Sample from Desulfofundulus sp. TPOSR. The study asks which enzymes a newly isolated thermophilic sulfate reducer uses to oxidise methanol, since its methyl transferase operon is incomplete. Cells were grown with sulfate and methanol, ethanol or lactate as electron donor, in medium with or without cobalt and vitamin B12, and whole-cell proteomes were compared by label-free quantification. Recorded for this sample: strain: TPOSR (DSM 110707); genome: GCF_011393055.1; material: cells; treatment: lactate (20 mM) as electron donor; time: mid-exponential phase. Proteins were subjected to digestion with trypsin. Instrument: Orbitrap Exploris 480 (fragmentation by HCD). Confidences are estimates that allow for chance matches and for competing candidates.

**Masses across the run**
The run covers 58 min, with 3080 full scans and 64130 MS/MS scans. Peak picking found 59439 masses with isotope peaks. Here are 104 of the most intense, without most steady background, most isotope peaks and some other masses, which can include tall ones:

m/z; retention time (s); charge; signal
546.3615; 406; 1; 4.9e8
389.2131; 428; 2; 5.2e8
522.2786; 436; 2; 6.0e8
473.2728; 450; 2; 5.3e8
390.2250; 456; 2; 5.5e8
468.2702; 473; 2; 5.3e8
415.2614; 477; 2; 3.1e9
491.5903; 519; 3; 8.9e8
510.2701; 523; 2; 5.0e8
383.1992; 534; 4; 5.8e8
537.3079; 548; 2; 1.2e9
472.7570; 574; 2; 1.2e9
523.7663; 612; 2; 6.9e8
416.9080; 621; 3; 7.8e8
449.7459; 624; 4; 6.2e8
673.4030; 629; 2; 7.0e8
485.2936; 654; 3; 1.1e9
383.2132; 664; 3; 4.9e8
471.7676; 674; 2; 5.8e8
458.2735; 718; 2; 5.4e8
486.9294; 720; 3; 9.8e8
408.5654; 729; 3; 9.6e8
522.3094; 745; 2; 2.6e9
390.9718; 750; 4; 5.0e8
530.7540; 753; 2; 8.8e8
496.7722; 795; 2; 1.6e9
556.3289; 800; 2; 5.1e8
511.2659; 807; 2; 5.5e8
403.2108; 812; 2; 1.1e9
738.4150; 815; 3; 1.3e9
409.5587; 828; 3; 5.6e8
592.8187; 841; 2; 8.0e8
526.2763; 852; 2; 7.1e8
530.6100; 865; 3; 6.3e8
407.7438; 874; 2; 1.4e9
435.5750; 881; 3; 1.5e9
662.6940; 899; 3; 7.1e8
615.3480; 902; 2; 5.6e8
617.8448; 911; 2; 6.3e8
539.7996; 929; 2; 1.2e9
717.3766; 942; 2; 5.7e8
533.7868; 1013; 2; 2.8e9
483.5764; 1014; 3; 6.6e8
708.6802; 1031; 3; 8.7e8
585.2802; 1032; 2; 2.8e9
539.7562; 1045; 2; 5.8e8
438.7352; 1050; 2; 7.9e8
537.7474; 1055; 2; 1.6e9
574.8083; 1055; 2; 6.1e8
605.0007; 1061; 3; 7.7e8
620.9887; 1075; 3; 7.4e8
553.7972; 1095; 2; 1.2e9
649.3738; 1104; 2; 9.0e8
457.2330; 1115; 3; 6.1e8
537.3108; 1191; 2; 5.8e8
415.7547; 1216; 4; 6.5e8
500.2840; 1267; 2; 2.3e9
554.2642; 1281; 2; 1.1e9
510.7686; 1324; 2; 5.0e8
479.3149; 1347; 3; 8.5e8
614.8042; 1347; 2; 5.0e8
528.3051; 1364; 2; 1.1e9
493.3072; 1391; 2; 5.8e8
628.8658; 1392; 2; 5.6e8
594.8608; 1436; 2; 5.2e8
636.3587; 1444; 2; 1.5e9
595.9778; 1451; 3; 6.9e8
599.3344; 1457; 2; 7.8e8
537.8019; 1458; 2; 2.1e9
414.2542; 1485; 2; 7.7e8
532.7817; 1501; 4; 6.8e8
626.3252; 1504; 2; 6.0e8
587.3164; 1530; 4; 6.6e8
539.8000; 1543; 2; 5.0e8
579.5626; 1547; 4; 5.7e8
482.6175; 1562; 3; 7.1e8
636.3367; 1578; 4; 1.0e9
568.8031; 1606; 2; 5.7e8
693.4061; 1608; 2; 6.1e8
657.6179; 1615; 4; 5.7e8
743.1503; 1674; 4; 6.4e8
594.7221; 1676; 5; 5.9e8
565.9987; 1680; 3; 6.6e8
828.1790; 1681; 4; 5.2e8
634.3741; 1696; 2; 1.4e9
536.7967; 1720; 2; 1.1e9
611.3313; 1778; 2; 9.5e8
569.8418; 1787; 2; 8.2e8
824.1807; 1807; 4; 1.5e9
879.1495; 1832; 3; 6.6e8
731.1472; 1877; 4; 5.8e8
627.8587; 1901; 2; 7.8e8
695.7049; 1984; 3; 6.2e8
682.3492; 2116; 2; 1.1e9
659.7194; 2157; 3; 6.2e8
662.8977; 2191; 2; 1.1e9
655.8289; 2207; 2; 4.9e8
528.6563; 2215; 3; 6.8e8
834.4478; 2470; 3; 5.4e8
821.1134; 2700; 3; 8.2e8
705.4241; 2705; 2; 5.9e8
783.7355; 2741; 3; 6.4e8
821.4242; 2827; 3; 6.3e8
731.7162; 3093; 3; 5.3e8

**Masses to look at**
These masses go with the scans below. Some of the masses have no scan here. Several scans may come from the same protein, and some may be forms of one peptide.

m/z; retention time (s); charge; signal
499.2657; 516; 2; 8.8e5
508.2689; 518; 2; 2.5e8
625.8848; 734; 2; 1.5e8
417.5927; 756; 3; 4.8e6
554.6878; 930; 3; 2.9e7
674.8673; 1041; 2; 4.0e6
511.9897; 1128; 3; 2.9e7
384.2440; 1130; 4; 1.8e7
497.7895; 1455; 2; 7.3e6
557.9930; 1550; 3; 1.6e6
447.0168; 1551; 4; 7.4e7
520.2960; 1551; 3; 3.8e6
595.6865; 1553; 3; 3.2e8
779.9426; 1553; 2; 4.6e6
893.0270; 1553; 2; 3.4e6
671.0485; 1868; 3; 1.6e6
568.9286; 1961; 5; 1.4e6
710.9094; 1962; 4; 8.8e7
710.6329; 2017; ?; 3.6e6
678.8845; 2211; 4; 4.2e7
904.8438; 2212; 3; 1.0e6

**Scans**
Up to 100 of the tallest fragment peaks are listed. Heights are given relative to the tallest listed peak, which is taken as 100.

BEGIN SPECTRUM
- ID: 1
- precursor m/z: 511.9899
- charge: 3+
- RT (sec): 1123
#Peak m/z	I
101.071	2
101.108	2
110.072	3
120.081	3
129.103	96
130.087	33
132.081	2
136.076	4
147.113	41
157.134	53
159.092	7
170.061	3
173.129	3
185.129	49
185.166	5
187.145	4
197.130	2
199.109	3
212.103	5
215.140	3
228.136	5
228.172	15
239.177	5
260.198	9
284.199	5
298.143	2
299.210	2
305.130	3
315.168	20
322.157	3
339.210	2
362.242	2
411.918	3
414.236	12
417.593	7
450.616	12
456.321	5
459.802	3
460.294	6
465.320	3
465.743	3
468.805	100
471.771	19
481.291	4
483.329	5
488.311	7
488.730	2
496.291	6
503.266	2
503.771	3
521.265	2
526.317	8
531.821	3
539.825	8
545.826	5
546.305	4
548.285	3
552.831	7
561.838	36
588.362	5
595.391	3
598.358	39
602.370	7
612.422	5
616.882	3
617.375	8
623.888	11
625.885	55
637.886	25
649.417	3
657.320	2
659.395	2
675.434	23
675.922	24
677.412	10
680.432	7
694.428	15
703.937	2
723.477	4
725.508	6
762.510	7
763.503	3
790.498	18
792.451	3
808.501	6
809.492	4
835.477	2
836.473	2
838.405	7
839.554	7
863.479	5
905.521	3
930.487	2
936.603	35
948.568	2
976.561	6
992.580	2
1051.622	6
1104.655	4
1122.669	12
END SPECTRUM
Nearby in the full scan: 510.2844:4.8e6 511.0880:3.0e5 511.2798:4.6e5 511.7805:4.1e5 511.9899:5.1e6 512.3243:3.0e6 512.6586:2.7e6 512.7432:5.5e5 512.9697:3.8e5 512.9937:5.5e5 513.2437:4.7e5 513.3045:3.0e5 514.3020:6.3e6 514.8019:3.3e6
Labelled peaks:
y1+: 147.113
y2+: 260.198
y4+: 456.321
y5+: 612.422
y6+: 725.508
y7+: 839.554
y8+: 936.603
y8++: 468.805
y9+: 1051.622
y9++: 526.317
y10+: 1122.669
y10++: 561.838
y11++: 625.885
y11+++: 417.593
y12+++: 450.616
y13+++: 488.311
b2+: 185.129
b3+: 284.199
b5+: 483.329
b6+: 598.358
b10++: 539.825
b12++: 637.886
b13++: 694.428
y1-H2O+: 129.103
y1-NH3+: 130.087
y5-NH3+: 595.391
y8-NH3++: 460.294
y10-H2O+: 1104.655
y10-H2O++: 552.831
y11-H2O++: 616.882
y11-NH3++: 617.375
b5-H2O+: 465.320
b9-NH3+: 905.521
a2+: 157.134
int. PV: 197.130
int. PN: 212.103
int. NL: 228.136
int. VK: 228.172
int. VKA: 299.210
int. KAD: 315.168
int. VKAD: 414.236
int. PNLR: 481.291
int. PNLRPV: 677.412
Imm-K: 101.108
ID: ALVKADPNLRPVLK - secure
From: Small ribosomal subunit protein uS9 (rpsI, A0A1M6GB14, Desulfofundulus thermosubterraneus)

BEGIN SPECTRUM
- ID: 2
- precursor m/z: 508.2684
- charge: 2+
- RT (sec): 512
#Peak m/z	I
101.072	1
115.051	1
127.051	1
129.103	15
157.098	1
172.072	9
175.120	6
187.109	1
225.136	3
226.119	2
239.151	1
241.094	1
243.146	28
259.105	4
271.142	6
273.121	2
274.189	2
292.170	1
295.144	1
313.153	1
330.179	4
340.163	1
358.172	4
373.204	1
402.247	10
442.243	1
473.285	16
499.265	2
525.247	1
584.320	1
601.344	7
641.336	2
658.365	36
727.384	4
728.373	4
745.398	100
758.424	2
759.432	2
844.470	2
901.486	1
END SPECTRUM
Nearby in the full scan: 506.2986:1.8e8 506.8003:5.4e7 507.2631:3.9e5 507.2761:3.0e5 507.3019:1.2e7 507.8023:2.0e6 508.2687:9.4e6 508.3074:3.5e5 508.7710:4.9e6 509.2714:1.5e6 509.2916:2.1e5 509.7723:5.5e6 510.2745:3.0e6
Labelled peaks:
y1+: 175.120
y2+: 274.189
y4+: 402.247
y5+: 473.285
y6+: 601.344
y7+: 658.365
y8+: 745.398
y8++: 373.204
y9+: 844.470
y10+: 901.486
b2+: 115.051
b3+: 172.072
b4+: 271.142
b5+: 358.172
y6-NH3+: 584.320
y7-NH3+: 641.336
y8-H2O+: 727.384
y8-NH3+: 728.373
y10-H2O++: 442.243
b5-H2O+: 340.163
b7-H2O+: 525.247
a4+: 243.146
a5+: 330.179
precursor-H2O++: 499.265
int. GV-CO: 129.103
int. GV: 157.098
int. VS: 187.109
int. SGQ: 273.121
Imm-Q: 101.072
ID: GGGVSGQAGAVR - secure
From: Small ribosomal subunit protein uS9 (rpsI, A0A1M6GB14, Desulfofundulus thermosubterraneus)

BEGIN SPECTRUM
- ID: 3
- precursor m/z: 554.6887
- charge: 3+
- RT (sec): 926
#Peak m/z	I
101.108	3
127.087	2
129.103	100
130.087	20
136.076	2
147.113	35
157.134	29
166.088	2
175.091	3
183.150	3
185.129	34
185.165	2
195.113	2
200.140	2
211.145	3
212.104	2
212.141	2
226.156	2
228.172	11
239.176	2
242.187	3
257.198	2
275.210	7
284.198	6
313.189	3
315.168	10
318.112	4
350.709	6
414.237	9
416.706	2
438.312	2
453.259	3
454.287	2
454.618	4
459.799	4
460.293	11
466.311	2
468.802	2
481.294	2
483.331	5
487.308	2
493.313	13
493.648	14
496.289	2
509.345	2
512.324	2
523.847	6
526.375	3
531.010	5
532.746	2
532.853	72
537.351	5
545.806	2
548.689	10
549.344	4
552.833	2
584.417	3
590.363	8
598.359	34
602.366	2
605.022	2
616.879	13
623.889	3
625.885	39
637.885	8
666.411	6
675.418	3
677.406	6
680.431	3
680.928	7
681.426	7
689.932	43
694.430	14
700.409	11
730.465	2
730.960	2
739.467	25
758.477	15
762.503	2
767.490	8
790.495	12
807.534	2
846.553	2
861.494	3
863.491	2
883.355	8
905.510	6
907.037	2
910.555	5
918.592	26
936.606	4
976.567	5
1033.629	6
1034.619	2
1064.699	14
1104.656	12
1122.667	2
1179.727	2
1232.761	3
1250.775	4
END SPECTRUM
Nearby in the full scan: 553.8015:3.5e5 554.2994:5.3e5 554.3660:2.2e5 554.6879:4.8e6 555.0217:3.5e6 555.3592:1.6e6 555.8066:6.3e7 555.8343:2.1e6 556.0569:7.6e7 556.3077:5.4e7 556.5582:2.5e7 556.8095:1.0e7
Compared with scan 1, the neutral mass is about 128.10 Da heavier. The peaks in common include scan 1's b2+, b3+, b5+, b6+, b12++, b13++ and y1+. Moved by the same mass, divided by the ion's charge: that scan's y4+ to 584.417 (y5+ here), y8+ to 1064.699 (y9+ here), y8++ to 532.853 (y9++ here), y9+ to 1179.727 (y10+ here), y9++ to 590.363 (y10++ here).
Labelled peaks:
y1+: 147.113
y2+: 275.210
y5+: 584.417
y9+: 1064.699
y9++: 532.853
y10+: 1179.727
y10++: 590.363
y11+: 1250.775
y11++: 625.885
y12++: 689.932
y12+++: 460.293
y13++: 739.467
y13+++: 493.313
y14+++: 531.010
b2+: 185.129
b3+: 284.198
b5+: 483.331
b6+: 598.359
b12++: 637.885
b13++: 694.430
b14++: 758.477
y1-H2O+: 129.103
y1-NH3+: 130.087
y2-H2O+: 257.198
y11-H2O+: 1232.761
y11-H2O++: 616.879
y12-H2O++: 680.928
y12-NH3++: 681.426
y13-H2O++: 730.465
y13-NH3++: 730.960
b7-H2O+: 677.406
b9-NH3+: 905.510
b9-NH3++: 453.259
a2+: 157.134
precursor-H2O+++: 548.689
int. KA: 200.140
int. PN: 212.104
int. VK: 228.172
int. LK: 242.187
int. KAD: 315.168
int. VKAD: 414.237
int. PVLK: 438.312
Imm-K: 101.108
y13+++ M+1: 493.648
ID: ALVKADPNLRPVLKK - secure
From: Small ribosomal subunit protein uS9 (rpsI, A0A1M6GB14, Desulfofundulus thermosubterraneus)

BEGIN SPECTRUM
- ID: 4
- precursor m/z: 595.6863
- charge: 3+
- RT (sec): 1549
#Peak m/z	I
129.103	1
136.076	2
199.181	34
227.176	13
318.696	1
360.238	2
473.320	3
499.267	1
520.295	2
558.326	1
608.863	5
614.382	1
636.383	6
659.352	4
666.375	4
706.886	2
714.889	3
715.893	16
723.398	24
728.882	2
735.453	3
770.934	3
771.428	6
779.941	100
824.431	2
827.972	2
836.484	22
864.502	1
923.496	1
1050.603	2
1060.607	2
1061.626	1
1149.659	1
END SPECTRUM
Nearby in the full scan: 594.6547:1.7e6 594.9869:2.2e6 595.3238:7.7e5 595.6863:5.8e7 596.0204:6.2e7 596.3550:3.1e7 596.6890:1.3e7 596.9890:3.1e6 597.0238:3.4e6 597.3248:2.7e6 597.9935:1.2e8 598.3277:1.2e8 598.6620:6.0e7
Labelled peaks:
y3+: 360.238
y4+: 473.320
y5+: 636.383
y5++: 318.696
y6+: 735.453
y7+: 864.502
y9+: 1060.607
y10++: 608.863
y11++: 666.375
y12++: 723.398
y13++: 779.941
y13+++: 520.295
y14++: 836.484
b2+: 227.176
b9+: 1050.603
b10+: 1149.659
y1-H2O+: 129.103
y12-NH3++: 714.889
y13-H2O++: 770.934
y13-NH3++: 771.428
y14-NH3++: 827.972
a2+: 199.181
int. INDR: 499.267
Imm-Y: 136.076
ID: IIINDRPVEVYLGRK - secure
From: Small ribosomal subunit protein uS9 (rpsI, A0A1M6GB14, Desulfofundulus thermosubterraneus)

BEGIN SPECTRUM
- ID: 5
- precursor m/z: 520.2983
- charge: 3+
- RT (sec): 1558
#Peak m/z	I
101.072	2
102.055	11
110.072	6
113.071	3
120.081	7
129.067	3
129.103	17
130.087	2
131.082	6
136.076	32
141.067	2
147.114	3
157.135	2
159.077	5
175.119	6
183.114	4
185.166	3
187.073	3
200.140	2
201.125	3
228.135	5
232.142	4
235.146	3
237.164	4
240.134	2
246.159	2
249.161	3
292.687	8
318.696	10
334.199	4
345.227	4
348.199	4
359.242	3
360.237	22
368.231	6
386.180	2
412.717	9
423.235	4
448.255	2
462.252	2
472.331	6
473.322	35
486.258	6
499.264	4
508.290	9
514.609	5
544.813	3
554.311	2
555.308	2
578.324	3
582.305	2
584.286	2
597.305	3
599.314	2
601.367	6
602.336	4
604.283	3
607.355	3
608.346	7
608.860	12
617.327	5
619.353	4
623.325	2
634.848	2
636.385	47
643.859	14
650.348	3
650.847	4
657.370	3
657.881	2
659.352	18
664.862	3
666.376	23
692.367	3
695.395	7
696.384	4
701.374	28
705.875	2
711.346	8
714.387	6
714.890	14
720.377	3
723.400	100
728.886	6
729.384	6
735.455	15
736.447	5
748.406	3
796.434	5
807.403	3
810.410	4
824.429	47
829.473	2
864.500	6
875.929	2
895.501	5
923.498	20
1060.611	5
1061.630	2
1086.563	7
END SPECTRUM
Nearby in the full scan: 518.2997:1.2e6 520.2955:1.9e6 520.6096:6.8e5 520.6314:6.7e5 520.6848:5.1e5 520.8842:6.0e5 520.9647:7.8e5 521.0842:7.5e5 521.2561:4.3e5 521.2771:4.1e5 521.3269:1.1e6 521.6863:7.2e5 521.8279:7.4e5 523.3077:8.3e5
Against scan 4, this peptide measures about 226.16 Da lighter. Shared peaks include that scan's y5+, y5++, y6+, y7+, y9+, y10++, y11++ and y12++. Shifted by that mass: scan 4's b9+ to 824.429 (b7+ here), b10+ to 923.498 (b8+ here).
Labelled peaks:
y1+: 147.114
y3+: 360.237
y4+: 473.322
y4++: 237.164
y5+: 636.385
y5++: 318.696
y6+: 735.455
y6++: 368.231
y7+: 864.500
y9+: 1060.611
y10++: 608.860
y11++: 666.376
y12++: 723.400
b2+: 228.135
b4+: 499.264
b6++: 348.199
b7+: 824.429
b7++: 412.717
b8+: 923.498
b8++: 462.252
b9+: 1086.563
y1-H2O+: 129.103
y1-NH3+: 130.087
y5-NH3+: 619.353
y11-H2O++: 657.370
y12-NH3++: 714.890
b7-NH3+: 807.403
a2+: 200.140
a7+: 796.434
a8+: 895.501
int. NDR: 386.180
Imm-E: 102.055
Imm-Y: 136.076
ID: INDRPVEVYLGRK - secure
From: Small ribosomal subunit protein uS9 (rpsI, A0A1M6GB14, Desulfofundulus thermosubterraneus)

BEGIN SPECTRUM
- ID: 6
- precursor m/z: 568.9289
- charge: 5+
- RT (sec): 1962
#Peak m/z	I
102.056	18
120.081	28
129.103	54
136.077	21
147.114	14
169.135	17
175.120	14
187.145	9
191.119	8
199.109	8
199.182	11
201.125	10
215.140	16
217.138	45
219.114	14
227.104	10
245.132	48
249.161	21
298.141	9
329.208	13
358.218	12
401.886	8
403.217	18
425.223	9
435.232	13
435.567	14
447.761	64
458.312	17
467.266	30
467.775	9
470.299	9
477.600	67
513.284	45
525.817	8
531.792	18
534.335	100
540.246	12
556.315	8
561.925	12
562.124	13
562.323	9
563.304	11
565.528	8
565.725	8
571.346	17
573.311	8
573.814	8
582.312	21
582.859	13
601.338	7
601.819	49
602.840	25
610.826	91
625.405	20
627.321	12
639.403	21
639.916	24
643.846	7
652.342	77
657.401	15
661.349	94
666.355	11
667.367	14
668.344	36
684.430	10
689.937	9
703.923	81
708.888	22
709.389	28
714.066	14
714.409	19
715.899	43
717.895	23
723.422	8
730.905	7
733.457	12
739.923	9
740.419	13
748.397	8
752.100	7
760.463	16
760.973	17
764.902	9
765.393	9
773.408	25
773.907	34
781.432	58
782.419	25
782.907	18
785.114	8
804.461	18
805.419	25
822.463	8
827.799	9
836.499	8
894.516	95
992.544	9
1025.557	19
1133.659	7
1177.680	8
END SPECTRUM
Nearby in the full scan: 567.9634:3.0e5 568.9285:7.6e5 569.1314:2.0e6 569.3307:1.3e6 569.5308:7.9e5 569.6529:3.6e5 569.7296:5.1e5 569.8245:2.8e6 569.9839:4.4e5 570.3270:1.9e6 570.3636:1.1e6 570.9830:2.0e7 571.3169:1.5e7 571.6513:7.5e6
Labelled peaks:
y1+: 175.120
y4+: 458.312
y8++: 467.266
y9++: 531.792
y10++: 582.312
y11++: 610.826
y12++: 661.349
y13++: 717.895
y14++: 782.419
b5+: 571.346
b6+: 684.430
b8++: 470.299
b9++: 534.335
b10++: 582.859
b11++: 639.403
b12++: 703.923
b13++: 760.463
y5-NH3+: 556.315
y10-H2O++: 573.311
y11-H2O++: 601.819
y12-H2O++: 652.342
y13-H2O++: 708.888
y13-NH3++: 709.389
y14-H2O++: 773.408
y14-NH3++: 773.907
b9-NH3++: 525.817
precursor-NH3^5: 565.528
int. TL-CO: 187.145
int. TL: 215.140
Imm-E: 102.056
Imm-F: 120.081
precursor-NH3^5 M+1: 565.725
y10-H2O++ M+1: 573.814
ID: KTLEVLVRQPLELTGTEGRFDVLAR - secure
From: Small ribosomal subunit protein uS9 (rpsI, A0A1M6GB14, Desulfofundulus thermosubterraneus)

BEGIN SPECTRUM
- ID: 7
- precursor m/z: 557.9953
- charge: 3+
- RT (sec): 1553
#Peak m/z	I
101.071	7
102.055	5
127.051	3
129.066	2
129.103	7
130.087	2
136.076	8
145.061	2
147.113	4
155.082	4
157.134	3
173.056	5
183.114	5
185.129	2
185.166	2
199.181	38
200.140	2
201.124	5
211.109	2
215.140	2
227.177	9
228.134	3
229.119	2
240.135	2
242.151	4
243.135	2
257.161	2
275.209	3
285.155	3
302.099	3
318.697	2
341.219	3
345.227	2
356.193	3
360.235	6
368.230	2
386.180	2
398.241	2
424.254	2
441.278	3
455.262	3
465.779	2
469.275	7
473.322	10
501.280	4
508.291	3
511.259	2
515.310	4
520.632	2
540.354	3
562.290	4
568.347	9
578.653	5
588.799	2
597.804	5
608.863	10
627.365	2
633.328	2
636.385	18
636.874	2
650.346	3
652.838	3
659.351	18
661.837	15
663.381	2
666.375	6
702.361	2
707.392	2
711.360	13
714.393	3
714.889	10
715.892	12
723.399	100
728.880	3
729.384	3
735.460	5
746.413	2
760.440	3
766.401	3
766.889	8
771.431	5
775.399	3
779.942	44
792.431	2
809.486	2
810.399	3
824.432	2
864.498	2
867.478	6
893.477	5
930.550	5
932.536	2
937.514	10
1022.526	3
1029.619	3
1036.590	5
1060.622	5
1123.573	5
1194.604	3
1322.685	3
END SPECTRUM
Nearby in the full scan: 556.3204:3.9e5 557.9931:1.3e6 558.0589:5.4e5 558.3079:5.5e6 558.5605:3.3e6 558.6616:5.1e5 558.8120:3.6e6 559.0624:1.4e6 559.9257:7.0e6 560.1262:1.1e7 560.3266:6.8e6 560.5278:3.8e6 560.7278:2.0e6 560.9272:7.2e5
Against scan 4, the neutral mass is about 113.07 Da lighter. The peaks in common include that scan's y5++, y6+, y7+, y9+, y10++, y11++, y12++ and y13++. Moved by the same mass: that scan's b9+ to 937.514 (b8+ here), b10+ to 1036.590 (b9+ here).
Labelled peaks:
y1+: 147.113
y3+: 360.235
y4+: 473.322
y5+: 636.385
y5++: 318.697
y6+: 735.460
y6++: 368.230
y7+: 864.498
y9+: 1060.622
y10++: 608.863
y11++: 666.375
y12++: 723.399
y13++: 779.942
b2+: 227.177
b3+: 341.219
b8+: 937.514
b9+: 1036.590
y1-H2O+: 129.103
y1-NH3+: 130.087
y12-H2O++: 714.393
y12-NH3++: 714.889
y13-NH3++: 771.431
a2+: 199.181
int. IN-CO: 200.140
int. VE-CO: 201.124
int. VE-H2O: 211.109
int. IN: 228.134
int. VE: 229.119
int. NDR: 386.180
Imm-E: 102.055
Imm-Y: 136.076
ID: IINDRPVEVYLGRK - secure
From: Small ribosomal subunit protein uS9 (rpsI, A0A1M6GB14, Desulfofundulus thermosubterraneus)

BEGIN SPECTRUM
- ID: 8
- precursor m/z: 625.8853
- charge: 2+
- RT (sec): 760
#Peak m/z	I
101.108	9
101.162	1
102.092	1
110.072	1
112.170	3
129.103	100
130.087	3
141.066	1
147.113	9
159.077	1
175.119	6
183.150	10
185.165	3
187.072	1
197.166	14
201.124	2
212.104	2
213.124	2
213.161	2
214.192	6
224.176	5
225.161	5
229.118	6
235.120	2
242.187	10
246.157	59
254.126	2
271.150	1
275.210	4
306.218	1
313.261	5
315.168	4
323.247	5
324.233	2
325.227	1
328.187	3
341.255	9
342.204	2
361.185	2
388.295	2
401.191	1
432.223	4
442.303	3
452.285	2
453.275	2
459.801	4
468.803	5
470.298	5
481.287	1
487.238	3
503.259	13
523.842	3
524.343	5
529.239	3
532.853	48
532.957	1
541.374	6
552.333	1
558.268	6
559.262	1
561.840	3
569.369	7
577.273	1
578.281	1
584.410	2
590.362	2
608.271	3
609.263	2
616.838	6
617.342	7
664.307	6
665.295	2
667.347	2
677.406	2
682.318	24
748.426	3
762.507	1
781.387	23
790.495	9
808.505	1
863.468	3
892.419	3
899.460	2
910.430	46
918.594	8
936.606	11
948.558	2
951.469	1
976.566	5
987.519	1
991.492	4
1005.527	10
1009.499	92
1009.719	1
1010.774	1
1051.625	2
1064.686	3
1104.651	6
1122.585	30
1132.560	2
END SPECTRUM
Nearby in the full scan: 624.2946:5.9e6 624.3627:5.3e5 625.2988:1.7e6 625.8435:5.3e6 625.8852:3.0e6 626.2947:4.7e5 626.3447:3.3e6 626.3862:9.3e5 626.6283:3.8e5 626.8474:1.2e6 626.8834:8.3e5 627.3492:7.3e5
Against scan 3, the neutral mass is about 411.29 Da lighter. Shared peaks include that scan's y1+, y2+, y5+, y9+, y9++ and y10++. Moved by the same mass: scan 3's b6+ to 187.072 (b2+ here).
Labelled peaks:
y1+: 147.113
y2+: 275.210
y3+: 388.295
y5+: 584.410
y9+: 1064.686
y9++: 532.853
y10++: 590.362
b2+: 187.072
b6+: 667.347
b8+: 863.468
b9+: 976.566
b10+: 1104.651
y1-H2O+: 129.103
y1-NH3+: 130.087
y9-NH3++: 524.343
a2+: 159.077
a9+: 948.558
Imm-K: 101.108
ID: ADPNLRPVLKK - probable
From: Small ribosomal subunit protein uS9 (rpsI, A0A1M6GB14, Desulfofundulus thermosubterraneus)
Apparently also in the isolation window: KIVEVYASDAR (2+, m/z 625.84): y1+ 175.119, b2+ 242.187, y2+ 246.157, b3+ 341.255, y3+ 361.185, b4+ 470.298, b5+ 569.369, y6+ 682.318, y7+ 781.387, y8+ 910.430, b9+ 1005.527, y9+ 1009.499, y10+ 1122.585

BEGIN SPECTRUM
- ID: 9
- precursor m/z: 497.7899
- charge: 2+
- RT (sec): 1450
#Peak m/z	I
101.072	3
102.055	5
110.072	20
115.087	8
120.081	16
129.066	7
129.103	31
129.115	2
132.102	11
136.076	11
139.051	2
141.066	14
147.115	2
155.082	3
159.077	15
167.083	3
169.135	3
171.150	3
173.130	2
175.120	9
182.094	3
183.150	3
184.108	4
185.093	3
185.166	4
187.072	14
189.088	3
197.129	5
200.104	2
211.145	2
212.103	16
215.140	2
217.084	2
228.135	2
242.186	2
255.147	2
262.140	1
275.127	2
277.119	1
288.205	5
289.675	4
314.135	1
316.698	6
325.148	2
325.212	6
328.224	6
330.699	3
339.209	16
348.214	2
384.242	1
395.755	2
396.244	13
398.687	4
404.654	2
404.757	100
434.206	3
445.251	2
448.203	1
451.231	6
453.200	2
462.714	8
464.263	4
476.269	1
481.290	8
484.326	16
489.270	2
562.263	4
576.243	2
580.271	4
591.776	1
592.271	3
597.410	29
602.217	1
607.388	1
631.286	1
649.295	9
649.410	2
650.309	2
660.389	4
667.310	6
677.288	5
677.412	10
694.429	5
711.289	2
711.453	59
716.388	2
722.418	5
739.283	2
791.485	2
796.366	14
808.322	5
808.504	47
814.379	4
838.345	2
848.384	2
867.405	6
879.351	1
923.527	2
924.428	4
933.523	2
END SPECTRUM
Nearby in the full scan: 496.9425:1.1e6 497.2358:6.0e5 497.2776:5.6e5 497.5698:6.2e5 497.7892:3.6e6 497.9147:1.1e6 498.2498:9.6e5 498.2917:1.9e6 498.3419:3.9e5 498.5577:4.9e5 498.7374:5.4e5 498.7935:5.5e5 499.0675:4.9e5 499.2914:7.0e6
Compared with scan 8, this peptide measures about 256.19 Da lighter. Shared peaks include that scan's b2+. Shifted by that mass, divided by the ion's charge: scan 8's y3+ to 132.102 (y1+ here), y5+ to 328.224 (y3+ here), y9+ to 808.504 (y7+ here), y9++ to 404.757 (y7++ here).
Labelled peaks:
y1+: 132.102
y3+: 328.224
y4+: 484.326
y5+: 597.410
y6+: 711.453
y7+: 808.504
y7++: 404.757
y8+: 923.527
b2+: 187.072
y6-NH3+: 694.429
y7-NH3+: 791.485
y7-NH3++: 396.244
a2+: 159.077
int. PV-CO: 169.135
int. PN-CO: 184.108
int. PV: 197.129
int. PN: 212.103
int. NL: 228.135
int. PNLR: 481.290
int. PNLRPV: 677.412
Imm-R: 129.115
ID: ADPNLRPVL - secure
From: Small ribosomal subunit protein uS9 (rpsI, A0A1M6GB14, Desulfofundulus thermosubterraneus)

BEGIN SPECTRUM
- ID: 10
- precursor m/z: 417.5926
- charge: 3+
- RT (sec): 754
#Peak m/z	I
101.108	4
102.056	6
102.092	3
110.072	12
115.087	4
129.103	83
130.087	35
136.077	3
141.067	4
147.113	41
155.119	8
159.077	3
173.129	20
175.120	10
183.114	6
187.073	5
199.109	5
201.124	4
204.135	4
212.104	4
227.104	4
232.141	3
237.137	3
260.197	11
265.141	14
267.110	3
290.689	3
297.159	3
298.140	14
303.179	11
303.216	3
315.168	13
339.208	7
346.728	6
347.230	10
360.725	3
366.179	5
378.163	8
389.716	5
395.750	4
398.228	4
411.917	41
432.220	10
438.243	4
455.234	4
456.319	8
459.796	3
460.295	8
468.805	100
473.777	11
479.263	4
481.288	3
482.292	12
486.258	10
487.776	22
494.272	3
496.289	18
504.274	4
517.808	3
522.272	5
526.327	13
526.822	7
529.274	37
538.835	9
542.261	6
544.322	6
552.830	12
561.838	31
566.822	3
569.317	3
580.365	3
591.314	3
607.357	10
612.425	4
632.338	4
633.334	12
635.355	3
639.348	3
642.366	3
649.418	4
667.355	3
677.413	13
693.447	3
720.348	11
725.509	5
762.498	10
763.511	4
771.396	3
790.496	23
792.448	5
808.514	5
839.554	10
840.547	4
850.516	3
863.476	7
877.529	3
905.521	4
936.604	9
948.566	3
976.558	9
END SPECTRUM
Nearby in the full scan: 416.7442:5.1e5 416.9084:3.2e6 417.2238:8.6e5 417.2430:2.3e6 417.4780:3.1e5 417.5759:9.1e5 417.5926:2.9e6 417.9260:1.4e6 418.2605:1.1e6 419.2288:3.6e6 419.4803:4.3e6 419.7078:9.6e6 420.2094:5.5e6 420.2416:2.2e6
Against scan 1, the neutral mass is about 283.19 Da lighter. Recurring here: scan 1's y2+, y4+, y5+, y6+, y7+, y8+, y8++ and y10++. Moved by the same mass, divided by the ion's charge: that scan's b6+ to 315.168 (b3+ here), b10++ to 398.228 (b7++ here), b12++ to 496.289 (b9++ here), b13++ to 552.830 (b10++ here).
Labelled peaks:
y1+: 147.113
y2+: 260.197
y4+: 456.319
y5+: 612.425
y6+: 725.509
y7+: 839.554
y8+: 936.604
y8++: 468.805
y10++: 561.838
b3+: 315.168
b6+: 639.348
b7++: 398.228
b9++: 496.289
b10++: 552.830
y1-H2O+: 129.103
y1-NH3+: 130.087
y8-NH3++: 460.295
y9-NH3++: 517.808
b2-NH3+: 183.114
b3-H2O+: 297.159
b3-NH3+: 298.140
b7-NH3++: 389.716
b8-NH3++: 438.243
b9-NH3++: 487.776
b10-NH3++: 544.322
a1+: 101.108
precursor-NH3+++: 411.917
int. AD-CO: 159.077
int. AD: 187.073
int. PN: 212.104
int. PNLR: 481.288
int. PNLRPV: 677.413
ID: KADPNLRPVLK - secure
From: Small ribosomal subunit protein uS9 (rpsI, A0A1M6GB14, Desulfofundulus thermosubterraneus)

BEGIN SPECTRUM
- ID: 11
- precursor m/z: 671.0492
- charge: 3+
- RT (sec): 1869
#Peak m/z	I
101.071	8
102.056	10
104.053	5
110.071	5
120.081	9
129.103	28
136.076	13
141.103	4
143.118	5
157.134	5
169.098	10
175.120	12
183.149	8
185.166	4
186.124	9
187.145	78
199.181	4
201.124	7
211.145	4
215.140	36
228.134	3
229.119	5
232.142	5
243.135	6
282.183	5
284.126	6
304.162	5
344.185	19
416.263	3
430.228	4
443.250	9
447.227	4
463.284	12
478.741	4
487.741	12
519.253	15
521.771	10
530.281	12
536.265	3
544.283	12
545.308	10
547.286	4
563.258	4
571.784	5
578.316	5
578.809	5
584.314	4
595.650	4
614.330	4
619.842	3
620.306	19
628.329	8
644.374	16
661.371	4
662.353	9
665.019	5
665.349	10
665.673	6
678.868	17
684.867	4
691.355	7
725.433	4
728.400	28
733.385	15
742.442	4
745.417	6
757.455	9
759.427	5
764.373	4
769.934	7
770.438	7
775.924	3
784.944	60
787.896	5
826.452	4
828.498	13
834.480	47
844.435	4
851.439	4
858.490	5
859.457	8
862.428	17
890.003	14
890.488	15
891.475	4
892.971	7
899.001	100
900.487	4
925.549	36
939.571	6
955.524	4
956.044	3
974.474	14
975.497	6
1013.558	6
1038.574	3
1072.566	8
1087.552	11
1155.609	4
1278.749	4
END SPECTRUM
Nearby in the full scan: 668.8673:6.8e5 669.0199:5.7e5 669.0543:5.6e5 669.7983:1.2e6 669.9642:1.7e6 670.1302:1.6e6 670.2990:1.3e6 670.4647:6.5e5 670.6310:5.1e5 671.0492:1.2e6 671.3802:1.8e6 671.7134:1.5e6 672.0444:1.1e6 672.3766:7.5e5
Labelled peaks:
y1+: 175.120
y2+: 232.142
y5+: 519.253
y6+: 620.306
y7+: 733.385
y8+: 862.428
y10+: 1072.566
y12++: 678.868
y13++: 728.400
y14++: 784.944
y15++: 834.480
y16++: 899.001
b2+: 215.140
b3+: 344.185
b4+: 443.250
b8+: 939.571
b11+: 1278.749
b16++: 890.488
y16-H2O++: 890.003
a2+: 187.145
int. PL-CO: 183.149
int. EV-CO: 201.124
int. PL: 211.145
int. EV: 229.119
int. LE: 243.135
Imm-Q: 101.071
Imm-E: 102.056
ID: TLEVLVRQPLELTGTEGR - secure
From: Small ribosomal subunit protein uS9 (rpsI, A0A1M6GB14, Desulfofundulus thermosubterraneus)
Apparently also in the isolation window: GYRGEKPADLPALVEAIGR (3+, m/z 671.37): y4+ 416.263, y5+ 545.308, b5+ 563.258, y6+ 644.374, b6+ 691.355, y7+ 757.455, y8+ 828.498, y9+ 925.549, b9+ 974.474, b10+ 1087.552

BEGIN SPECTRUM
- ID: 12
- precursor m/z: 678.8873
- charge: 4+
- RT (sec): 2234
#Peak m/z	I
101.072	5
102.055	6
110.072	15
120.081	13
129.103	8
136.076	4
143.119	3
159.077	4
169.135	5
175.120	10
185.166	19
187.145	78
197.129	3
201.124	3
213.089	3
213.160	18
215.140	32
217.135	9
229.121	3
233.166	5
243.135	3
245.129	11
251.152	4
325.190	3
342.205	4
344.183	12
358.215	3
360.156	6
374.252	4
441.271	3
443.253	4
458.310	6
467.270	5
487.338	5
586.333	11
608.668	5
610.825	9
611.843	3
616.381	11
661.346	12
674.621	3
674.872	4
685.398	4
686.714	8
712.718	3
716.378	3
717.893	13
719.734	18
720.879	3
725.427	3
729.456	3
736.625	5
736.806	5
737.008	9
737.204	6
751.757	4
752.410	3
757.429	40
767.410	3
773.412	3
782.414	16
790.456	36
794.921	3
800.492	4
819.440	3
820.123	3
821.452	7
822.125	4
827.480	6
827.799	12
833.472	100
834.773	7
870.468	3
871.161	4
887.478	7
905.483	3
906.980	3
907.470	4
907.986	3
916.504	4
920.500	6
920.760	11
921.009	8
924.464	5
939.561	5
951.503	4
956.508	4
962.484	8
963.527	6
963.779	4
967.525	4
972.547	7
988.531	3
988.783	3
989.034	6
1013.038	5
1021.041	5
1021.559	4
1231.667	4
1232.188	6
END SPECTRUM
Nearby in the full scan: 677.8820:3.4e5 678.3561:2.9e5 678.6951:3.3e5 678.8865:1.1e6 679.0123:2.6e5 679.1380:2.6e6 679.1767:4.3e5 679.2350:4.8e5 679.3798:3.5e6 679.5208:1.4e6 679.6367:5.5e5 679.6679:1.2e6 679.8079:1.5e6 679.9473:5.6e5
Against scan 6, the neutral mass is about 128.09 Da lighter. The peaks in common include that scan's y1+, y4+, y8++, y11++, y12++, y13++ and y14++. Shifted by that mass: scan 6's b5+ to 443.253 (b4+ here).
Labelled peaks:
y1+: 175.120
y4+: 458.310
y8++: 467.270
y11++: 610.825
y12++: 661.346
y13++: 717.893
y14++: 782.414
y16++: 887.478
y17++: 951.503
y18+++: 686.714
y19+++: 719.734
y20+++: 757.429
y21+++: 790.456
y22+++: 833.472
y23+++: 871.161
b2+: 215.140
b3+: 344.183
b4+: 443.253
b8+: 939.561
b20+++: 752.410
y8-NH3+: 916.504
y14-H2O++: 773.412
y18-NH3++: 1021.041
b2-H2O+: 197.129
a2+: 187.145
precursor-NH3++++: 674.621
int. TG: 159.077
int. VL-CO: 185.166
int. EV-CO: 201.124
int. VL: 213.160
int. EV: 229.121
int. LE: 243.135
int. LEV: 342.205
int. EVLV: 441.271
Imm-Q: 101.072
Imm-E: 102.055
Imm-F: 120.081
precursor-NH3++++ M+1: 674.872
ID: TLEVLVRQPLELTGTEGRFDVLAR - secure
From: Small ribosomal subunit protein uS9 (rpsI, A0A1M6GB14, Desulfofundulus thermosubterraneus)

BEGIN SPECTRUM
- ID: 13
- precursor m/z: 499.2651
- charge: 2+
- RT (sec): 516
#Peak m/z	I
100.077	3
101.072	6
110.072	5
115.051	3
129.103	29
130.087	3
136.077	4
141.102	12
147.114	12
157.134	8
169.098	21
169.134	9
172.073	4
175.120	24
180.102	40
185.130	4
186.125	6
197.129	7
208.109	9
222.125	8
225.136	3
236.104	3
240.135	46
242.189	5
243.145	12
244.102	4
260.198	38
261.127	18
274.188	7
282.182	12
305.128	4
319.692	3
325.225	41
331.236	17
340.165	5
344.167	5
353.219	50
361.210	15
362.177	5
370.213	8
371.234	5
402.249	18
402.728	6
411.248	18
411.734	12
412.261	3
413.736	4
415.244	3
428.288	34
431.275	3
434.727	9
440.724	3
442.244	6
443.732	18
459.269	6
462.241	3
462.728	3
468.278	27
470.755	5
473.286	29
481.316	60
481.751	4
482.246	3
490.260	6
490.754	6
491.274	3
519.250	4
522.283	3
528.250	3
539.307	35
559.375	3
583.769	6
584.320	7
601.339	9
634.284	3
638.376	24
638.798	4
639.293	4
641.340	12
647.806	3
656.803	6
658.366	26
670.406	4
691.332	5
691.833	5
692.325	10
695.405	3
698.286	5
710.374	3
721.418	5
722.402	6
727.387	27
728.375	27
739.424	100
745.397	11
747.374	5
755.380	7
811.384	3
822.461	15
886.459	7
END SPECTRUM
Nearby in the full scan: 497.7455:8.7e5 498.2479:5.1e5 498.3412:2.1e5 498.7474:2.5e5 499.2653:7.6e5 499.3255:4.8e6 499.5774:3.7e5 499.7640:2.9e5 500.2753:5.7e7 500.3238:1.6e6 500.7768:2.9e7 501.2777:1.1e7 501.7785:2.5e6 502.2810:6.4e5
Relative to scan 2, this peptide measures about 18.01 Da lighter. Recurring here: that scan's b2+, b3+, y1+, y2+, y4+, y5+, y6+ and y7+. Moved by the same mass: scan 2's b5+ to 340.165, y8+ to 727.387.
Labelled peaks:
y1+: 175.120
y2+: 274.188
y4+: 402.249
y5+: 473.286
y6+: 601.339
y7+: 658.366
y8+: 727.387
y9++: 413.736
y10++: 442.244
y11++: 470.755
b2+: 115.051
b3+: 172.073
b5+: 340.165
y6-NH3+: 584.320
y7-NH3+: 641.340
y8-NH3+: 710.374
y11-NH3++: 462.241
precursor-H2O++: 490.260
precursor-NH3++: 490.754
Imm-Q: 101.072
ID: GGGVS[Dehydrated]GQAGAVR - probable
From: Small ribosomal subunit protein uS9 (rpsI, A0A1M6GB14, Desulfofundulus thermosubterraneus)

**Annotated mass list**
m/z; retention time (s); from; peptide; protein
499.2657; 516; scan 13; GGGVS[Dehydrated]GQAGAVR; rpsI
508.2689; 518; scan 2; GGGVSGQAGAVR; rpsI
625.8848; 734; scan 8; ADPNLRPVLKK; rpsI
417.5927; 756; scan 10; KADPNLRPVLK; rpsI
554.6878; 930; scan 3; ALVKADPNLRPVLKK; rpsI
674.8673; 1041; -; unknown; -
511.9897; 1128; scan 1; ALVKADPNLRPVLK; rpsI
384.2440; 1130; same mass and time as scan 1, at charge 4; ALVKADPNLRPVLK; rpsI
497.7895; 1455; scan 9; ADPNLRPVL; rpsI
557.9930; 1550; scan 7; IINDRPVEVYLGRK; rpsI
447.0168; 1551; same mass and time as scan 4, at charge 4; IIINDRPVEVYLGRK; rpsI
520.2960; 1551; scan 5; INDRPVEVYLGRK; rpsI
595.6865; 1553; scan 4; IIINDRPVEVYLGRK; rpsI
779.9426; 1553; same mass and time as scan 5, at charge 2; INDRPVEVYLGRK; rpsI
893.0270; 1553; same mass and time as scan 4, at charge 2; IIINDRPVEVYLGRK; rpsI
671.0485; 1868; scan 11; TLEVLVRQPLELTGTEGR; rpsI
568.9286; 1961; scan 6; KTLEVLVRQPLELTGTEGRFDVLAR; rpsI
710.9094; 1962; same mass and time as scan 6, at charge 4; KTLEVLVRQPLELTGTEGRFDVLAR; rpsI
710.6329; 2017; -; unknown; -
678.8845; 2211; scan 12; TLEVLVRQPLELTGTEGRFDVLAR; rpsI
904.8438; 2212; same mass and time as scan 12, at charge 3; TLEVLVRQPLELTGTEGRFDVLAR; rpsI

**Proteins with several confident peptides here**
- Scans 1, 2, 3, 4, 5, 6, 7, 8, 9, 10, 11, 12 and 13: 12 peptides of Small ribosomal subunit protein uS9 (rpsI, A0A1M6GB14, Desulfofundulus thermosubterraneus). These scans cover residues 28-66, 69-80 and 86-100 of its 130 residues.